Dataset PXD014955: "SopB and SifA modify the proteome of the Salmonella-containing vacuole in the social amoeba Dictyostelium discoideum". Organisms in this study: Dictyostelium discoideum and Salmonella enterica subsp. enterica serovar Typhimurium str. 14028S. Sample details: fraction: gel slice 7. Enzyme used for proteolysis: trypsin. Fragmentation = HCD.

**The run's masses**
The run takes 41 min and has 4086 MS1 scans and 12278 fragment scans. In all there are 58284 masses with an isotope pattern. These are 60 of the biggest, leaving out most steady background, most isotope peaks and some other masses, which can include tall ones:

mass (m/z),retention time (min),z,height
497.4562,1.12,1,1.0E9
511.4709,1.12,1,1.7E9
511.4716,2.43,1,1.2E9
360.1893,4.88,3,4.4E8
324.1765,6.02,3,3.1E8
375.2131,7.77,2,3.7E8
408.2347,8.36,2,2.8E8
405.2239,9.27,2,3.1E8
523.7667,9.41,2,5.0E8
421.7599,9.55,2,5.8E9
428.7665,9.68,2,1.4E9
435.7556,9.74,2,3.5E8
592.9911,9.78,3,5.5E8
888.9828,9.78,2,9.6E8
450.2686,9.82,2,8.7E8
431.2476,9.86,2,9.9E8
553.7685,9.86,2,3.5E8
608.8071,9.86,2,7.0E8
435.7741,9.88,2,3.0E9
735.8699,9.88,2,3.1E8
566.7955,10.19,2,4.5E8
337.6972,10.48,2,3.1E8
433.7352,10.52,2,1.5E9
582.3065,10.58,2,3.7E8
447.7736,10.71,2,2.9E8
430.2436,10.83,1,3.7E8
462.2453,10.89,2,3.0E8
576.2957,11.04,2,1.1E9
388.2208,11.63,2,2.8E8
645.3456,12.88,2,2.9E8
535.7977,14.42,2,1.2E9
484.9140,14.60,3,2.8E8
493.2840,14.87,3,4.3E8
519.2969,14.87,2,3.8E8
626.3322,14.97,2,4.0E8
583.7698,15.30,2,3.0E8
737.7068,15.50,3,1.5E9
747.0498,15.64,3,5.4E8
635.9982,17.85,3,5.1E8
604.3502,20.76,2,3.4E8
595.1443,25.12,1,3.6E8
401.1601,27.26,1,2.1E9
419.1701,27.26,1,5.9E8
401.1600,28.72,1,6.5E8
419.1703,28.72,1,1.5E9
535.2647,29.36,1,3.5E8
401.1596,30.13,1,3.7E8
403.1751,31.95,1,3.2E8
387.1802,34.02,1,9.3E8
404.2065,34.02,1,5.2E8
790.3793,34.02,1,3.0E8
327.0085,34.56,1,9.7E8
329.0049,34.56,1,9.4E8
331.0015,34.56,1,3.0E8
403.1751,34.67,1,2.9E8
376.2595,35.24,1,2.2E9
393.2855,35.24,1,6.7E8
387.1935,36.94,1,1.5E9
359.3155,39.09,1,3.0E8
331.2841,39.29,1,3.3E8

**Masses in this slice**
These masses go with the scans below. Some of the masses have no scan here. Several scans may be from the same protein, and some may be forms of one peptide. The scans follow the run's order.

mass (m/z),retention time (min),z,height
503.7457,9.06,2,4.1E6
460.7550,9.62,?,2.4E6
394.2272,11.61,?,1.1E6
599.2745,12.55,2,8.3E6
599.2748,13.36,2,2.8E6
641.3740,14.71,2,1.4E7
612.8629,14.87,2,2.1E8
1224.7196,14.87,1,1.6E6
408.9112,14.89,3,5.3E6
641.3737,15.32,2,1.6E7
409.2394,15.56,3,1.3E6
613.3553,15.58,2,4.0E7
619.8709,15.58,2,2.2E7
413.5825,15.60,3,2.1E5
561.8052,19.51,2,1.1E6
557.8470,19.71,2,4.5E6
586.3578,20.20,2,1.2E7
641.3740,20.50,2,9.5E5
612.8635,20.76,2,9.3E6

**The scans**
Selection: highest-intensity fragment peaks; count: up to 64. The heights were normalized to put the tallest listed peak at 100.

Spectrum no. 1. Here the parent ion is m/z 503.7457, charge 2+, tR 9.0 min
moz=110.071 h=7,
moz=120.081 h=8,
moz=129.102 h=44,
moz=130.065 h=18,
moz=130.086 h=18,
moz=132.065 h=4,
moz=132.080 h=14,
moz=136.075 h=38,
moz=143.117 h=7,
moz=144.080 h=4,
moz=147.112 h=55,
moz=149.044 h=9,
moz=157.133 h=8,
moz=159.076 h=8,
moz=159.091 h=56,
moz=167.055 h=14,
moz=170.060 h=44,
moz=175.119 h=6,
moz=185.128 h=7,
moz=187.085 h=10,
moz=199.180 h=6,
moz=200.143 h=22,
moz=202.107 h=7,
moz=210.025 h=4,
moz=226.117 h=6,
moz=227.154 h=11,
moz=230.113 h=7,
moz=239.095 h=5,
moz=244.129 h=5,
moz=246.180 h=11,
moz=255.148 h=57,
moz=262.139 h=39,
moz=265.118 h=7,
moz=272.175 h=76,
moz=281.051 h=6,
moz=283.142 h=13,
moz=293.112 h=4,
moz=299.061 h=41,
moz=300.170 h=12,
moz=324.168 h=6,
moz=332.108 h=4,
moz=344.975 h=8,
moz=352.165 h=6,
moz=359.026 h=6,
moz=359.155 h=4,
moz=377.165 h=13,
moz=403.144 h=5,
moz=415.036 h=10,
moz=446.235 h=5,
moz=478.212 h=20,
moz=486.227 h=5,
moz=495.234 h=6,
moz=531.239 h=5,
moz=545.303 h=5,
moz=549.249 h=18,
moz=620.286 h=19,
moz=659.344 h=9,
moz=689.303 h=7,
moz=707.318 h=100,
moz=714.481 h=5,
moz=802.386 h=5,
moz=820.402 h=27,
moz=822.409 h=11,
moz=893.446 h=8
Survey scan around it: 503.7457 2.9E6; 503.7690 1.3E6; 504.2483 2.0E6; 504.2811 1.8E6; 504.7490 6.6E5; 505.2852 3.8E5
Top hit: WLSAATDDK
Confidence in the match: 99%
Source protein: Small ribosomal subunit protein RACK1 (gpbB, P46800)
Assignments: y1-H2O+ at 129.10, y1-NH3+ at 130.09, y1+ at 147.11, internal SA at 159.08, imm. W at 159.09, internal SAA at 230.11, y2-H2O+ at 244.13, y2+ at 262.14, a2+ at 272.18, b2+ at 300.17, internal TDD at 332.11, y3-H2O+ at 359.16, y3+ at 377.17, internal ATDD at 403.14, y4+ at 478.21, p-NH3++ at 495.23, y5-H2O+ at 531.24, y5+ at 549.25, y6+ at 620.29, y7-H2O+ at 689.30, y7+ at 707.32, y8-H2O+ at 802.39, y8+ at 820.40

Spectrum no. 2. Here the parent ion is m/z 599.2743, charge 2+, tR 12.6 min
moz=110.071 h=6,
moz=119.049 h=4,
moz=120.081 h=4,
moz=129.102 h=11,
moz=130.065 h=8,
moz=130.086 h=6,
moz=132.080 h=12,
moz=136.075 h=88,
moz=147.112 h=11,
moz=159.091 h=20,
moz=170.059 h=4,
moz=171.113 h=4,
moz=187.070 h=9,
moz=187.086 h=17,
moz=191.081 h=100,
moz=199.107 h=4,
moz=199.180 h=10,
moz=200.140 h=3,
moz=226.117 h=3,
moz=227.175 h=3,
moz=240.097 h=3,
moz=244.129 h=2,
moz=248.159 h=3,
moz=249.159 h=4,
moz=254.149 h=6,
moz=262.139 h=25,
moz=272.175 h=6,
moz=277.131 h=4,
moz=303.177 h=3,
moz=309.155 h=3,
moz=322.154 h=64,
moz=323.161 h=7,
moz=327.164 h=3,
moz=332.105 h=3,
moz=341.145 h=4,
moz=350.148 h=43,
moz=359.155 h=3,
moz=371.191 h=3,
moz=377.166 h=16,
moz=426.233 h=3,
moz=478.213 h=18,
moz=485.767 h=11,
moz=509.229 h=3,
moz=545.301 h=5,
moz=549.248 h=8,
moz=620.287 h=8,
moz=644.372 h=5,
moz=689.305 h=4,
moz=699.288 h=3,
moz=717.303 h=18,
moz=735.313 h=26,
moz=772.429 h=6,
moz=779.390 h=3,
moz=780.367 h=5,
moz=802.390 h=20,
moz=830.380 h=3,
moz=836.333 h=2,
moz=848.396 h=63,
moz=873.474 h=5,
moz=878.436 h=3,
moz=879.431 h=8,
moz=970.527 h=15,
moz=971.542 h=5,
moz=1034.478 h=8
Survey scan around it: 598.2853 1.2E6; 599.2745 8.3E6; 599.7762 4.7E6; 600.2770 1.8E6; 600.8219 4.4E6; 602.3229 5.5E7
Compared with scan 1, this peptide measures about 191.06 Da heavier. Recurring here: scan 1's y1+, y2+, y3+, y4+, y5+ and y6+.
Top hit: YWLS[Formyl]AATDDK
Confidence in the match: 90%
Source protein: Small ribosomal subunit protein RACK1 (gpbB, P46800)
Assignments: y1-H2O+ at 129.10, y1-NH3+ at 130.09, imm. Y at 136.08, y1+ at 147.11, imm. W at 159.09, internal S[Formyl]A at 187.07, y2-H2O+ at 244.13, y2+ at 262.14, a2+ at 322.15, internal TDD at 332.11, b2+ at 350.15, y3-H2O+ at 359.16, internal LS[Formyl]AA at 371.19, y3+ at 377.17, y4+ at 478.21, y9-NH3++ at 509.23, y5+ at 549.25, y6+ at 620.29, y7-H2O+ at 717.30, y7+ at 735.31, y8-H2O+ at 830.38, y8+ at 848.40, y9+ at 1034.48

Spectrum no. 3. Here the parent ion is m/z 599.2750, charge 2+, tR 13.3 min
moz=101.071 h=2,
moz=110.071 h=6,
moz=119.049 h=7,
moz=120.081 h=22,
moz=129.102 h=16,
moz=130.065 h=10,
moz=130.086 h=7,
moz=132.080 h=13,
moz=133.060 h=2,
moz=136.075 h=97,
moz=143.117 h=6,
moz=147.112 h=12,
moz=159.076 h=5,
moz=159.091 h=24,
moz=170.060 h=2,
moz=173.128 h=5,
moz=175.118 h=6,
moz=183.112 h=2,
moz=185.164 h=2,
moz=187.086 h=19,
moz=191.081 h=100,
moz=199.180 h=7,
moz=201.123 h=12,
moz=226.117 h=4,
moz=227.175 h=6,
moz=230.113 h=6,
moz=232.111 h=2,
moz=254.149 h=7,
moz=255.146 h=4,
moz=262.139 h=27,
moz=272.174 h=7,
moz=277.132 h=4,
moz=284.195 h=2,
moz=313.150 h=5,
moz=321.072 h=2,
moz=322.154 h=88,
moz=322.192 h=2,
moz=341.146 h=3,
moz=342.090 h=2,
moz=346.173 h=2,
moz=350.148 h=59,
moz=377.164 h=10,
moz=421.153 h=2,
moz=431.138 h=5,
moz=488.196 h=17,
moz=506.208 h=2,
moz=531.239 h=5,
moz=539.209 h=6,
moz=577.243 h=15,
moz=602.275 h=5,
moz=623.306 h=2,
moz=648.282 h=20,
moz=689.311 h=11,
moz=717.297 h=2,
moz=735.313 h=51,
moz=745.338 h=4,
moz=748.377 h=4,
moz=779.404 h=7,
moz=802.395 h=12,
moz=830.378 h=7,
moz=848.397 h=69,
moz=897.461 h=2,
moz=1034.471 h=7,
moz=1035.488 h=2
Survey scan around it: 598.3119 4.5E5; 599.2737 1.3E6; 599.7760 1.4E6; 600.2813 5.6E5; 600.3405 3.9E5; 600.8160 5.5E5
The same precursor as scan 2. A modification may sit on another residue here, which would move the fragments between the two sites. Recurring here: that scan's b2+, y1+, y2+, y3+, y7+, y8+ and y9+.
Top hit: YWLSAAT[Formyl]DDK
Confidence in the match: 90%
Source protein: Small ribosomal subunit protein RACK1 (gpbB, P46800)
Assignments: y1-H2O+ at 129.10, y1-NH3+ at 130.09, imm. Y at 136.08, y1+ at 147.11, internal SA at 159.08, imm. W at 159.09, internal LS-CO at 173.13, internal LS-H2O at 183.11, internal LS at 201.12, internal SAA at 230.11, y2+ at 262.14, a2+ at 322.15, b2+ at 350.15, y3+ at 377.16, internal AT[Formyl]DD at 431.14, y4-H2O+ at 488.20, y4+ at 506.21, y5+ at 577.24, y6+ at 648.28, y7-H2O+ at 717.30, y7+ at 735.31, y8-H2O+ at 830.38, y8+ at 848.40, y9+ at 1034.47

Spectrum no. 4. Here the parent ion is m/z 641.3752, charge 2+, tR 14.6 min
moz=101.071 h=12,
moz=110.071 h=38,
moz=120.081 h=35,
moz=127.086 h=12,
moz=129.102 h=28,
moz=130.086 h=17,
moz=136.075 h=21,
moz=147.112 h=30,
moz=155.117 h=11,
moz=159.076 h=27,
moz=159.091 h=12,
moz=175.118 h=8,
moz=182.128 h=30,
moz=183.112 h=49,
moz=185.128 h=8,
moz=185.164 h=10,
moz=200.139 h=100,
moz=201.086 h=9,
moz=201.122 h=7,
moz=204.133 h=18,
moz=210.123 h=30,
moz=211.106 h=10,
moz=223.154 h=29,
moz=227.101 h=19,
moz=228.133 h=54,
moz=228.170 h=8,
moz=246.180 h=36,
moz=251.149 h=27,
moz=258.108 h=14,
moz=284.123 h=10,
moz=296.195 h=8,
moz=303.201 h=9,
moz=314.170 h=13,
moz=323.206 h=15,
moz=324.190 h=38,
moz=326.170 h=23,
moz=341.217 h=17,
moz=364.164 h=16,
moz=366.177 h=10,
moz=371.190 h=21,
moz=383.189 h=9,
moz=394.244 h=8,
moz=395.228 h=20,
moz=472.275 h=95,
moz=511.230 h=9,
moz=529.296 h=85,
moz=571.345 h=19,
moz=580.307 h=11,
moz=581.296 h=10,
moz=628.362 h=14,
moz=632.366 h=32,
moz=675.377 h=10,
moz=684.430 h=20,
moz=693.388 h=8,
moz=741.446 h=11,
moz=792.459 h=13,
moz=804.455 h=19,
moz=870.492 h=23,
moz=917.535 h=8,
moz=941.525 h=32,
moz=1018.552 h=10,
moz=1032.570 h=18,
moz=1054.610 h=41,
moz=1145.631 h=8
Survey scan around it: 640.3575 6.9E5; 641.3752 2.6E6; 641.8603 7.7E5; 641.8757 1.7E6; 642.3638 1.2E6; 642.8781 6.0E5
Top hit: QVLAE[Carbamidomethyl]IVPEVK
Confidence in the match: 75%
Other possibilities: another sequence or form (25%)
Source protein: Small ribosomal subunit protein RACK1 (gpbB, P46800), if the peptide is right
Assignments: a1+ at 101.07, y1-H2O+ at 129.10, y1-NH3+ at 130.09, y1+ at 147.11, internal LA at 185.13, a2+ at 200.14, b2-H2O+ at 210.12, b2-NH3+ at 211.11, internal PE at 227.10, b2+ at 228.13, y2-H2O+ at 228.17, y2+ at 246.18, internal AE[Carbamidomethyl] at 258.11, b3-H2O+ at 323.21, b3-NH3+ at 324.19, internal VPE at 326.17, b3+ at 341.22, internal LAE[Carbamidomethyl] at 371.19, b4-H2O+ at 394.24, b4-NH3+ at 395.23, y4+ at 472.28, y5+ at 571.35, b5-H2O+ at 580.31, b5-NH3+ at 581.30, p-H2O++ at 632.37, y6+ at 684.43, b6-H2O+ at 693.39, b7-H2O+ at 792.46, y7+ at 870.49, y8+ at 941.53, b9-H2O+ at 1018.55, y9+ at 1054.61

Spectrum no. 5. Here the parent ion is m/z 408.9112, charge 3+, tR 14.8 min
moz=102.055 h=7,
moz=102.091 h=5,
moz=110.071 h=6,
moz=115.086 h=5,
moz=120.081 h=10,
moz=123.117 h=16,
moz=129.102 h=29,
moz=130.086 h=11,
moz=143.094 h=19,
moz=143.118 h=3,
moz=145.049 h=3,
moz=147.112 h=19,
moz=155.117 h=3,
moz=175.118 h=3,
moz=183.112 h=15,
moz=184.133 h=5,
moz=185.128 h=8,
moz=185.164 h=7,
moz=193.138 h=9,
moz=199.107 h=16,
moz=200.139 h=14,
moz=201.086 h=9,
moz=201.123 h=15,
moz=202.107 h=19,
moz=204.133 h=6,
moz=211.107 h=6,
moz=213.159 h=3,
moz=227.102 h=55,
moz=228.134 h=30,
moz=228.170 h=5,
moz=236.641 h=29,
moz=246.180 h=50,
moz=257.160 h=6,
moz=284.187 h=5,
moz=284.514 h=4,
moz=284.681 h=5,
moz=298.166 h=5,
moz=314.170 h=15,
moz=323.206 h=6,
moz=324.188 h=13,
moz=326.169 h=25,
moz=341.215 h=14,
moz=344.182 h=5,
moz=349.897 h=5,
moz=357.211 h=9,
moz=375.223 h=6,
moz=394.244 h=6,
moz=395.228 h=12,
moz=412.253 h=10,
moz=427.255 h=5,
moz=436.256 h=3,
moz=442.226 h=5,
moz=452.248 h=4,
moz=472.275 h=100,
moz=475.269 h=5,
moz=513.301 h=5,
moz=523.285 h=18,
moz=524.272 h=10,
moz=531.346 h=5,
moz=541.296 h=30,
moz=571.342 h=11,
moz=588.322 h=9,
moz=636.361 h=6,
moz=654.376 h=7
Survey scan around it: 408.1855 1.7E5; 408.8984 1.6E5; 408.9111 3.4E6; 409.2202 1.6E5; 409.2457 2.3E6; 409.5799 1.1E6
Top hit: QVLAEIVPEVK
Confidence in the match: 99%
Source protein: Small ribosomal subunit protein RACK1 (gpbB, P46800)
Assignments: imm. E at 102.06, y1-H2O+ at 129.10, y1-NH3+ at 130.09, y1+ at 147.11, internal LA at 185.13, internal VL-CO at 185.16, internal PE-CO at 199.11, a2+ at 200.14, internal AE at 201.09, b2-NH3+ at 211.11, internal VL at 213.16, internal PE at 227.10, b2+ at 228.13, y2-H2O+ at 228.17, y4++ at 236.64, y2+ at 246.18, internal LAE at 314.17, b3-H2O+ at 323.21, b3-NH3+ at 324.19, internal VPE at 326.17, b3+ at 341.22, y3-H2O+ at 357.21, y3+ at 375.22, b4-H2O+ at 394.24, b4-NH3+ at 395.23, b4+ at 412.25, internal LAEI at 427.26, y4+ at 472.28, a5+ at 513.30, b5-H2O+ at 523.29, b5-NH3+ at 524.27, b5+ at 541.30, y5+ at 571.34, b6+ at 654.38

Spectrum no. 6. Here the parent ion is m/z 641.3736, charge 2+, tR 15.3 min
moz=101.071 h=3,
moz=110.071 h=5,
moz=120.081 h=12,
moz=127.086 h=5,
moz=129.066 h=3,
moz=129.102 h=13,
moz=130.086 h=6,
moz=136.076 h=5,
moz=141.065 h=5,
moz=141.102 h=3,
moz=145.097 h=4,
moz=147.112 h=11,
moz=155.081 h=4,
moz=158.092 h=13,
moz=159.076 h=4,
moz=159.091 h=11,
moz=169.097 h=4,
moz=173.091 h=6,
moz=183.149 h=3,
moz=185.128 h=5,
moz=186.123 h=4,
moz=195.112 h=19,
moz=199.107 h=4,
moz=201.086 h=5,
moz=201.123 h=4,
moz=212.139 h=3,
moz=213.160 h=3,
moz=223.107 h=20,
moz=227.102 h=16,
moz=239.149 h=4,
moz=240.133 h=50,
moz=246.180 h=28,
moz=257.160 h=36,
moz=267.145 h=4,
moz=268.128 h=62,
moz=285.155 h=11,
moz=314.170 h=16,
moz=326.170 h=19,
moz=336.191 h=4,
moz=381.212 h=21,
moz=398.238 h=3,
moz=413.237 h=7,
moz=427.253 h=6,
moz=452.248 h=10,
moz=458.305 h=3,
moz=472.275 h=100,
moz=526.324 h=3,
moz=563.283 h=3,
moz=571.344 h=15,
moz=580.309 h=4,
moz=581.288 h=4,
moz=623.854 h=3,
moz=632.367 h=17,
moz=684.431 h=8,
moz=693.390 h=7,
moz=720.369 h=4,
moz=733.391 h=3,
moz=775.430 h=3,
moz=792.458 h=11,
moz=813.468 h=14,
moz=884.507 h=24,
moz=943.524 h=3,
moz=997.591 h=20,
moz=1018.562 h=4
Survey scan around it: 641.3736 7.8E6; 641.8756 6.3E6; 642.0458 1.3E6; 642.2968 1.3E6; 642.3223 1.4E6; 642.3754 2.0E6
Top hit: none found

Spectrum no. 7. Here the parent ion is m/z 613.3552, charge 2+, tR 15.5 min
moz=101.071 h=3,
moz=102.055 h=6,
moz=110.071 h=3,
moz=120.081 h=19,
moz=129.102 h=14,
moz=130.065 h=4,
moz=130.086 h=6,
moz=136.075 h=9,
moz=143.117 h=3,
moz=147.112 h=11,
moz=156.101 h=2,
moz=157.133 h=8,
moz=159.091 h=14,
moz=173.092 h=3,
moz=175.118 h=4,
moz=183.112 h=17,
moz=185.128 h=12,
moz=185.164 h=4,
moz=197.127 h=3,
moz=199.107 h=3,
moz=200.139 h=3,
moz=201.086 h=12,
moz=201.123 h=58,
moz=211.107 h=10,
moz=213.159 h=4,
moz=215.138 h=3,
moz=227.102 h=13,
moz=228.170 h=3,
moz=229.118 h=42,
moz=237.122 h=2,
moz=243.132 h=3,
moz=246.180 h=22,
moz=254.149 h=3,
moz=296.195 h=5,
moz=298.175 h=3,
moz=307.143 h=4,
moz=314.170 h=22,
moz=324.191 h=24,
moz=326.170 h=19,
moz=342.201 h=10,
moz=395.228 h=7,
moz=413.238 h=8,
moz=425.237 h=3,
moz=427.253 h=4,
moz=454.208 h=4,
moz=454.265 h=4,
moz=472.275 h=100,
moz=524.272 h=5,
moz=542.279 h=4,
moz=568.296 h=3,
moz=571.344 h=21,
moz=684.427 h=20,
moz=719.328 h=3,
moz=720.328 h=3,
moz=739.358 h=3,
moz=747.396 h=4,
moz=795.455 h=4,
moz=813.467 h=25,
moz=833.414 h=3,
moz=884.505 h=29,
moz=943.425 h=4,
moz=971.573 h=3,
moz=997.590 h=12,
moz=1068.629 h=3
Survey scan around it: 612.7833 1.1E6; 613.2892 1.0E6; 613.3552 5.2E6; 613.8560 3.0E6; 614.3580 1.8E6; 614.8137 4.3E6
Relative to scan 5, the neutral mass is about 0.98 Da heavier. The peaks in common include scan 5's y1+, y2+, y4+ and y5+. Moved by the same mass: that scan's b2+ to 229.12, b3+ to 342.20, b4+ to 413.24, b5+ to 542.28.
Top hit: Q[Deamidated]VLAEIVPEVK
Confidence in the match: 99%
Source protein: Small ribosomal subunit protein RACK1 (gpbB, P46800)
Assignments: a1+ at 102.06, y1-H2O+ at 129.10, y1-NH3+ at 130.09, y1+ at 147.11, internal LA-CO at 157.13, internal AE-CO at 173.09, internal LA at 185.13, internal VL-CO at 185.16, internal VP at 197.13, internal PE-CO at 199.11, internal AE at 201.09, a2+ at 201.12, b2-H2O+ at 211.11, internal VL at 213.16, internal EI-CO at 215.14, internal PE at 227.10, y2-H2O+ at 228.17, b2+ at 229.12, internal EI at 243.13, y2+ at 246.18, internal LAE at 314.17, b3-H2O+ at 324.19, internal VPE at 326.17, b3+ at 342.20, b4-H2O+ at 395.23, b4+ at 413.24, internal VPEV at 425.24, internal LAEI at 427.25, y4-H2O+ at 454.27, y4+ at 472.28, b5-H2O+ at 524.27, b5+ at 542.28, y5+ at 571.34, y6+ at 684.43, y7-H2O+ at 795.46, y7+ at 813.47, y8+ at 884.51, y9+ at 997.59

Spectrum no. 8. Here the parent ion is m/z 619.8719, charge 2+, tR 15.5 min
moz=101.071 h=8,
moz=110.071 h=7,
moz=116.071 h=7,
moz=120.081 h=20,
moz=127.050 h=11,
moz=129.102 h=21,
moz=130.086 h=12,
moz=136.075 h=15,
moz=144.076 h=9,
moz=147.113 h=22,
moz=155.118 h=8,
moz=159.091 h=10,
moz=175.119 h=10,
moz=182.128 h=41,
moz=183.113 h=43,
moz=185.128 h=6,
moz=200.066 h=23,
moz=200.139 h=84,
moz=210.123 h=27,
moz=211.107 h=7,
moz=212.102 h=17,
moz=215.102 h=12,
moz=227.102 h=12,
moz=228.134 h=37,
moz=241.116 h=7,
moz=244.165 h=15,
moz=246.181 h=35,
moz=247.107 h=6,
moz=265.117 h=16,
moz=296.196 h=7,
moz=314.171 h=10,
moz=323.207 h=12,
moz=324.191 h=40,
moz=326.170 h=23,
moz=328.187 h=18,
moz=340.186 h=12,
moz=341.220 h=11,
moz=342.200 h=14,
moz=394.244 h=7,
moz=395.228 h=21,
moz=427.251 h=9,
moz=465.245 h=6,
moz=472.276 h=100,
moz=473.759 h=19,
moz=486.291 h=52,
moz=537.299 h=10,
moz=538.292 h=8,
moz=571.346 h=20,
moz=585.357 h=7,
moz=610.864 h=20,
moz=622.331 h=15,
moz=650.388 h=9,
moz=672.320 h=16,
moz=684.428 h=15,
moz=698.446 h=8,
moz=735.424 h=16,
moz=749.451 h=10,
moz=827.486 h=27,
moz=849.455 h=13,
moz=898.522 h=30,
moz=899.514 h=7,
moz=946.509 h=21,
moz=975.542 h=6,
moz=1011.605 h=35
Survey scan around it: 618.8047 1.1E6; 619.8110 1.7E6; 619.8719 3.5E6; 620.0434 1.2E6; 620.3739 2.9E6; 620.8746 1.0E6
Against scan 5, the neutral mass is about 14.02 Da heavier. Shared peaks include that scan's b2+, b3+, y1+, y2+, y4+ and y5+.
Top hit: QVLAE[Methyl]IVPEVK
Confidence in the match: 90%
Source protein: Small ribosomal subunit protein RACK1 (gpbB, P46800)
Assignments: a1+ at 101.07, y1-H2O+ at 129.10, y1-NH3+ at 130.09, y1+ at 147.11, internal LA at 185.13, a2+ at 200.14, b2-H2O+ at 210.12, b2-NH3+ at 211.11, internal AE[Methyl] at 215.10, internal PE at 227.10, b2+ at 228.13, y2+ at 246.18, b3-H2O+ at 323.21, b3-NH3+ at 324.19, internal VPE at 326.17, internal LAE[Methyl] at 328.19, b3+ at 341.22, b4-H2O+ at 394.24, b4-NH3+ at 395.23, internal VLAE[Methyl] at 427.25, y4+ at 472.28, b5-H2O+ at 537.30, b5-NH3+ at 538.29, y5+ at 571.35, p-H2O++ at 610.86, b6-H2O+ at 650.39, y6+ at 684.43, b7-H2O+ at 749.45, y7+ at 827.49, y8+ at 898.52, b9-H2O+ at 975.54, y9+ at 1011.61

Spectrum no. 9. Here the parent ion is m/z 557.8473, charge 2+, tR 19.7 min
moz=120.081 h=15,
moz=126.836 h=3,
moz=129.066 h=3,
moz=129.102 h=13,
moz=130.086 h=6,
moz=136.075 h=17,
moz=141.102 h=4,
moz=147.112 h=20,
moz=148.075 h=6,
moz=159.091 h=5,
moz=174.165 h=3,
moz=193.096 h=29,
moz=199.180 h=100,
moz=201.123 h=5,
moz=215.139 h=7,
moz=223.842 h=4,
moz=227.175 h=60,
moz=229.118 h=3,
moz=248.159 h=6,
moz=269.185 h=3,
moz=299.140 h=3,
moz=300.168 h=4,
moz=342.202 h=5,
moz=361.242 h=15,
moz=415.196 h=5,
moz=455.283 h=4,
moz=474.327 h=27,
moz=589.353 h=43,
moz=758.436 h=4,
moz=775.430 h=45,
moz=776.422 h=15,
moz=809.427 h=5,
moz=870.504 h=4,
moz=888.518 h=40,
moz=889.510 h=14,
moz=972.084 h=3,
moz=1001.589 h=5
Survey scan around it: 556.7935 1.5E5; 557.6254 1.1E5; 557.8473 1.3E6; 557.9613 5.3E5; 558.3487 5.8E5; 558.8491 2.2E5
Top hit: IIIWDLLTK
Confidence in the match: 99%
Source protein: Small ribosomal subunit protein RACK1 (gpbB, P46800)
Assignments: y1-H2O+ at 129.10, y1-NH3+ at 130.09, y1+ at 147.11, imm. W at 159.09, a2+ at 199.18, internal DL-CO at 201.12, internal LT at 215.14, b2+ at 227.18, internal DL at 229.12, y2+ at 248.16, internal IW at 300.17, internal DLL at 342.20, y3+ at 361.24, internal IWD at 415.20, y4+ at 474.33, y5+ at 589.35, y6+ at 775.43, y7-H2O+ at 870.50, y7+ at 888.52, y8+ at 1001.59

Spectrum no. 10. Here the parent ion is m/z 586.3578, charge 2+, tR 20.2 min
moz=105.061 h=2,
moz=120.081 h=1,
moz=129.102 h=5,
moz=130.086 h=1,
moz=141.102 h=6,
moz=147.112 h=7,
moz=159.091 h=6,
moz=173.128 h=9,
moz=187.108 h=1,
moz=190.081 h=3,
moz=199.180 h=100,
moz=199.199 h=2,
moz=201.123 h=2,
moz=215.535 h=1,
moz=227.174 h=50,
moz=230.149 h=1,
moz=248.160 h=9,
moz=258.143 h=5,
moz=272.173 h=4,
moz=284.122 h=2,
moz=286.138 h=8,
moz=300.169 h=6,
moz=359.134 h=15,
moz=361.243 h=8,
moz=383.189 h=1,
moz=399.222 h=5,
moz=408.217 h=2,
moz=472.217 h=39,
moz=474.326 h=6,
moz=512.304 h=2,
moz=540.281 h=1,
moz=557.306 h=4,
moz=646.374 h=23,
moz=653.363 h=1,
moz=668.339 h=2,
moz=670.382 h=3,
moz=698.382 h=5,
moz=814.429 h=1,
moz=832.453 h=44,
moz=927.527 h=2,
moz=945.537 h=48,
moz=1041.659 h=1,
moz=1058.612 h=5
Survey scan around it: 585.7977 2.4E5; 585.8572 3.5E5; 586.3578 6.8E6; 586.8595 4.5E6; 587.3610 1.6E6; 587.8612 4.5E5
Relative to scan 9, the neutral mass is about 57.02 Da heavier. The peaks in common include scan 9's b2+, y1+, y2+, y3+ and y4+. Shifted by that mass: scan 9's y5+ to 646.37, y6+ to 832.45, y7+ to 945.54, y8+ to 1058.61.
Top hit: IIIWD[Carbamidomethyl]LLTK
Confidence in the match: 90%
Source protein: Small ribosomal subunit protein RACK1 (gpbB, P46800)
Assignments: y1-H2O+ at 129.10, y1-NH3+ at 130.09, y1+ at 147.11, imm. W at 159.09, a2+ at 199.18, b2+ at 227.17, y2-H2O+ at 230.15, y2+ at 248.16, internal D[Carbamidomethyl]L-CO at 258.14, internal IW-CO at 272.17, internal D[Carbamidomethyl]L at 286.14, internal IW at 300.17, internal WD[Carbamidomethyl] at 359.13, y3+ at 361.24, internal D[Carbamidomethyl]LL at 399.22, y6-NH3++ at 408.22, internal IWD[Carbamidomethyl] at 472.22, y4+ at 474.33, y5+ at 646.37, b5+ at 698.38, y6+ at 832.45, y7-H2O+ at 927.53, y7+ at 945.54, y8+ at 1058.61

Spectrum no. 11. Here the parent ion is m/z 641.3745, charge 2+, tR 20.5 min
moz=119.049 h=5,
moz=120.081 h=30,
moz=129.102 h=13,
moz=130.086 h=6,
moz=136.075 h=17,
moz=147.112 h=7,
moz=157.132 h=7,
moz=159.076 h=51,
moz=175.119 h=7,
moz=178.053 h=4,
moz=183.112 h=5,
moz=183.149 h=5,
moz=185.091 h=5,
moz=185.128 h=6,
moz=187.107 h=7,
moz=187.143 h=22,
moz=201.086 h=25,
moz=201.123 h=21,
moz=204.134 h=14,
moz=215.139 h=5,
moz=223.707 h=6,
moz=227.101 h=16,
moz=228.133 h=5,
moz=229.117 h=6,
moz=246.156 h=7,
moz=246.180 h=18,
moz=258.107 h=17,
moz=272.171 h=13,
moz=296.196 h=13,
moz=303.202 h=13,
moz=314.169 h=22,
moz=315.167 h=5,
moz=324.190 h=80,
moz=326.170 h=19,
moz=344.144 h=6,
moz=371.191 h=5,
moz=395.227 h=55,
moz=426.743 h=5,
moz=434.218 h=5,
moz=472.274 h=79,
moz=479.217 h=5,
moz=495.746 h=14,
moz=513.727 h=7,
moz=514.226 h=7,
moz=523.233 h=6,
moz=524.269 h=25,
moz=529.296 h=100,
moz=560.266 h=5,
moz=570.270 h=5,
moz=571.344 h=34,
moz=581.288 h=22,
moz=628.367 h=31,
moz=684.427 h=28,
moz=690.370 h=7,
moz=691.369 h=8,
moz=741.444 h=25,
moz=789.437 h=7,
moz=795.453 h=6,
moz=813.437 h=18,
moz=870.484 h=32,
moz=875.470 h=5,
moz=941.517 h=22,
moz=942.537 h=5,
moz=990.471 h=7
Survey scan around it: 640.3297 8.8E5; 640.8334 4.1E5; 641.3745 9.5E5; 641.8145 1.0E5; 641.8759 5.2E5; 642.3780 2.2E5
Top hit: QVLAE[Carbamidomethyl]IVPEVK
Confidence in the match: 40%
Other possibilities: QVLAEIVPE[Carbamidomethyl]VK (30%); another sequence or form (30%)
Source protein: Small ribosomal subunit protein RACK1 (gpbB, P46800), if the peptide is right
Assignments for the first candidate: y1-H2O+ at 129.10, y1-NH3+ at 130.09, y1+ at 147.11, b2+ at 228.13, y2+ at 246.18, b3-NH3+ at 324.19, internal VPE at 326.17, internal LAE[Carbamidomethyl] at 371.19, b4-NH3+ at 395.23, y7-H2O++ at 426.74, y4+ at 472.27, y5+ at 571.34, b5-NH3+ at 581.29, y6+ at 684.43, y7+ at 870.48, y8+ at 941.52

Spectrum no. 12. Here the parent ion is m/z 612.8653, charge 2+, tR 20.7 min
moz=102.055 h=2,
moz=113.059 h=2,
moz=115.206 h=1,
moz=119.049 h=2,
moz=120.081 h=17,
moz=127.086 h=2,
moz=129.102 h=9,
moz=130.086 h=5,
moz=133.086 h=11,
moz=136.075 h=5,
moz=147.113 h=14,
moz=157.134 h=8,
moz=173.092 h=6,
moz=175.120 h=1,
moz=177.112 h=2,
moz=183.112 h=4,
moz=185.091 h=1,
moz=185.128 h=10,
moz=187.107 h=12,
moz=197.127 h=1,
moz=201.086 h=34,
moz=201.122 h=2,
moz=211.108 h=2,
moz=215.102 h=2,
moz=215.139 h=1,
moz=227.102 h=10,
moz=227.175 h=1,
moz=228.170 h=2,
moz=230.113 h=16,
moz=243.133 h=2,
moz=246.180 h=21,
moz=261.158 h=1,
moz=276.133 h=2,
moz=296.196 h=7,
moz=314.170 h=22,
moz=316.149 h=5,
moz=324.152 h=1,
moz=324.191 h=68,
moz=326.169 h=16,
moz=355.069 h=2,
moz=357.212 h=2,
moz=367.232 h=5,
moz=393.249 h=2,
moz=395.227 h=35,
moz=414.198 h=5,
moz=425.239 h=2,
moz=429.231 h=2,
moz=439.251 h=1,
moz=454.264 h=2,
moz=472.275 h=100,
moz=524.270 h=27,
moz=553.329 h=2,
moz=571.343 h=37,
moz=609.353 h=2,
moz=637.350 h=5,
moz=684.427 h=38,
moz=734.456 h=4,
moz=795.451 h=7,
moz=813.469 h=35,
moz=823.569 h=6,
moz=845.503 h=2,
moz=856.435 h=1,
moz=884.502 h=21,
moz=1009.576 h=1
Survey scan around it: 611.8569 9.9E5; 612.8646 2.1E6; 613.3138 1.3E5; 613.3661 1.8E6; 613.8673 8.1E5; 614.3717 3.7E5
Same neutral mass as scan 5, at another charge, but 6 min later. Recurring here: that scan's y1+, y2+, y4+ and y5+.
Top hit: QVLAEIVPEVK
Confidence in the match: 99%
Source protein: Small ribosomal subunit protein RACK1 (gpbB, P46800)
Assignments: imm. E at 102.06, y1-H2O+ at 129.10, y1-NH3+ at 130.09, y1+ at 147.11, internal LA-CO at 157.13, internal AE-CO at 173.09, internal LA at 185.13, internal VP at 197.13, internal AE at 201.09, b2-NH3+ at 211.11, internal EI-CO at 215.14, internal PE at 227.10, y2-H2O+ at 228.17, internal EI at 243.13, y2+ at 246.18, internal LAE at 314.17, b3-NH3+ at 324.19, internal VPE at 326.17, y3-H2O+ at 357.21, b4-NH3+ at 395.23, internal VPEV at 425.24, internal EIVP at 439.25, y4-H2O+ at 454.26, y4+ at 472.28, b5-NH3+ at 524.27, y5-H2O+ at 553.33, y5+ at 571.34, b6-NH3+ at 637.35, y6+ at 684.43, y7+ at 813.47, y8+ at 884.50

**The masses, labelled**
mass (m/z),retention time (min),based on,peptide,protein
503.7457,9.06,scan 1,WLSAATDDK,gpbB
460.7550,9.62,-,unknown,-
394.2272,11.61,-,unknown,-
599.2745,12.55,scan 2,YWLS[Formyl]AATDDK,gpbB
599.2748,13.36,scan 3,YWLSAAT[Formyl]DDK,gpbB
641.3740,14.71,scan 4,QVLAE[Carbamidomethyl]IVPEVK (uncertain),"gpbB, if the peptide is right"
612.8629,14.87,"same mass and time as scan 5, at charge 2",QVLAEIVPEVK,gpbB
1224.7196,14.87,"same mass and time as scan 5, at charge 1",QVLAEIVPEVK,gpbB
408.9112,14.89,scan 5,QVLAEIVPEVK,gpbB
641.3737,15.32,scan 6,unknown,-
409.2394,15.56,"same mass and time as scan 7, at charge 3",Q[Deamidated]VLAEIVPEVK,gpbB
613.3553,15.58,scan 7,Q[Deamidated]VLAEIVPEVK,gpbB
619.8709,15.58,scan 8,QVLAE[Methyl]IVPEVK,gpbB
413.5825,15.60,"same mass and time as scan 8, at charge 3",QVLAE[Methyl]IVPEVK,gpbB
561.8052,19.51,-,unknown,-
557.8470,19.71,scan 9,IIIWDLLTK,gpbB
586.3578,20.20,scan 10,IIIWD[Carbamidomethyl]LLTK,gpbB
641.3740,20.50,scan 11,QVLAE[Carbamidomethyl]IVPEVK (only a guess),"gpbB, if the peptide is right"
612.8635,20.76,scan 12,QVLAEIVPEVK,gpbB

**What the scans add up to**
- Scans 1, 2, 3, 5, 7, 8, 9, 10 and 12: 4 peptides of Small ribosomal subunit protein RACK1 (gpbB, P46800). These scans cover residues 252-281 of its 329 residues. Scans 4 and 11 may belong here too.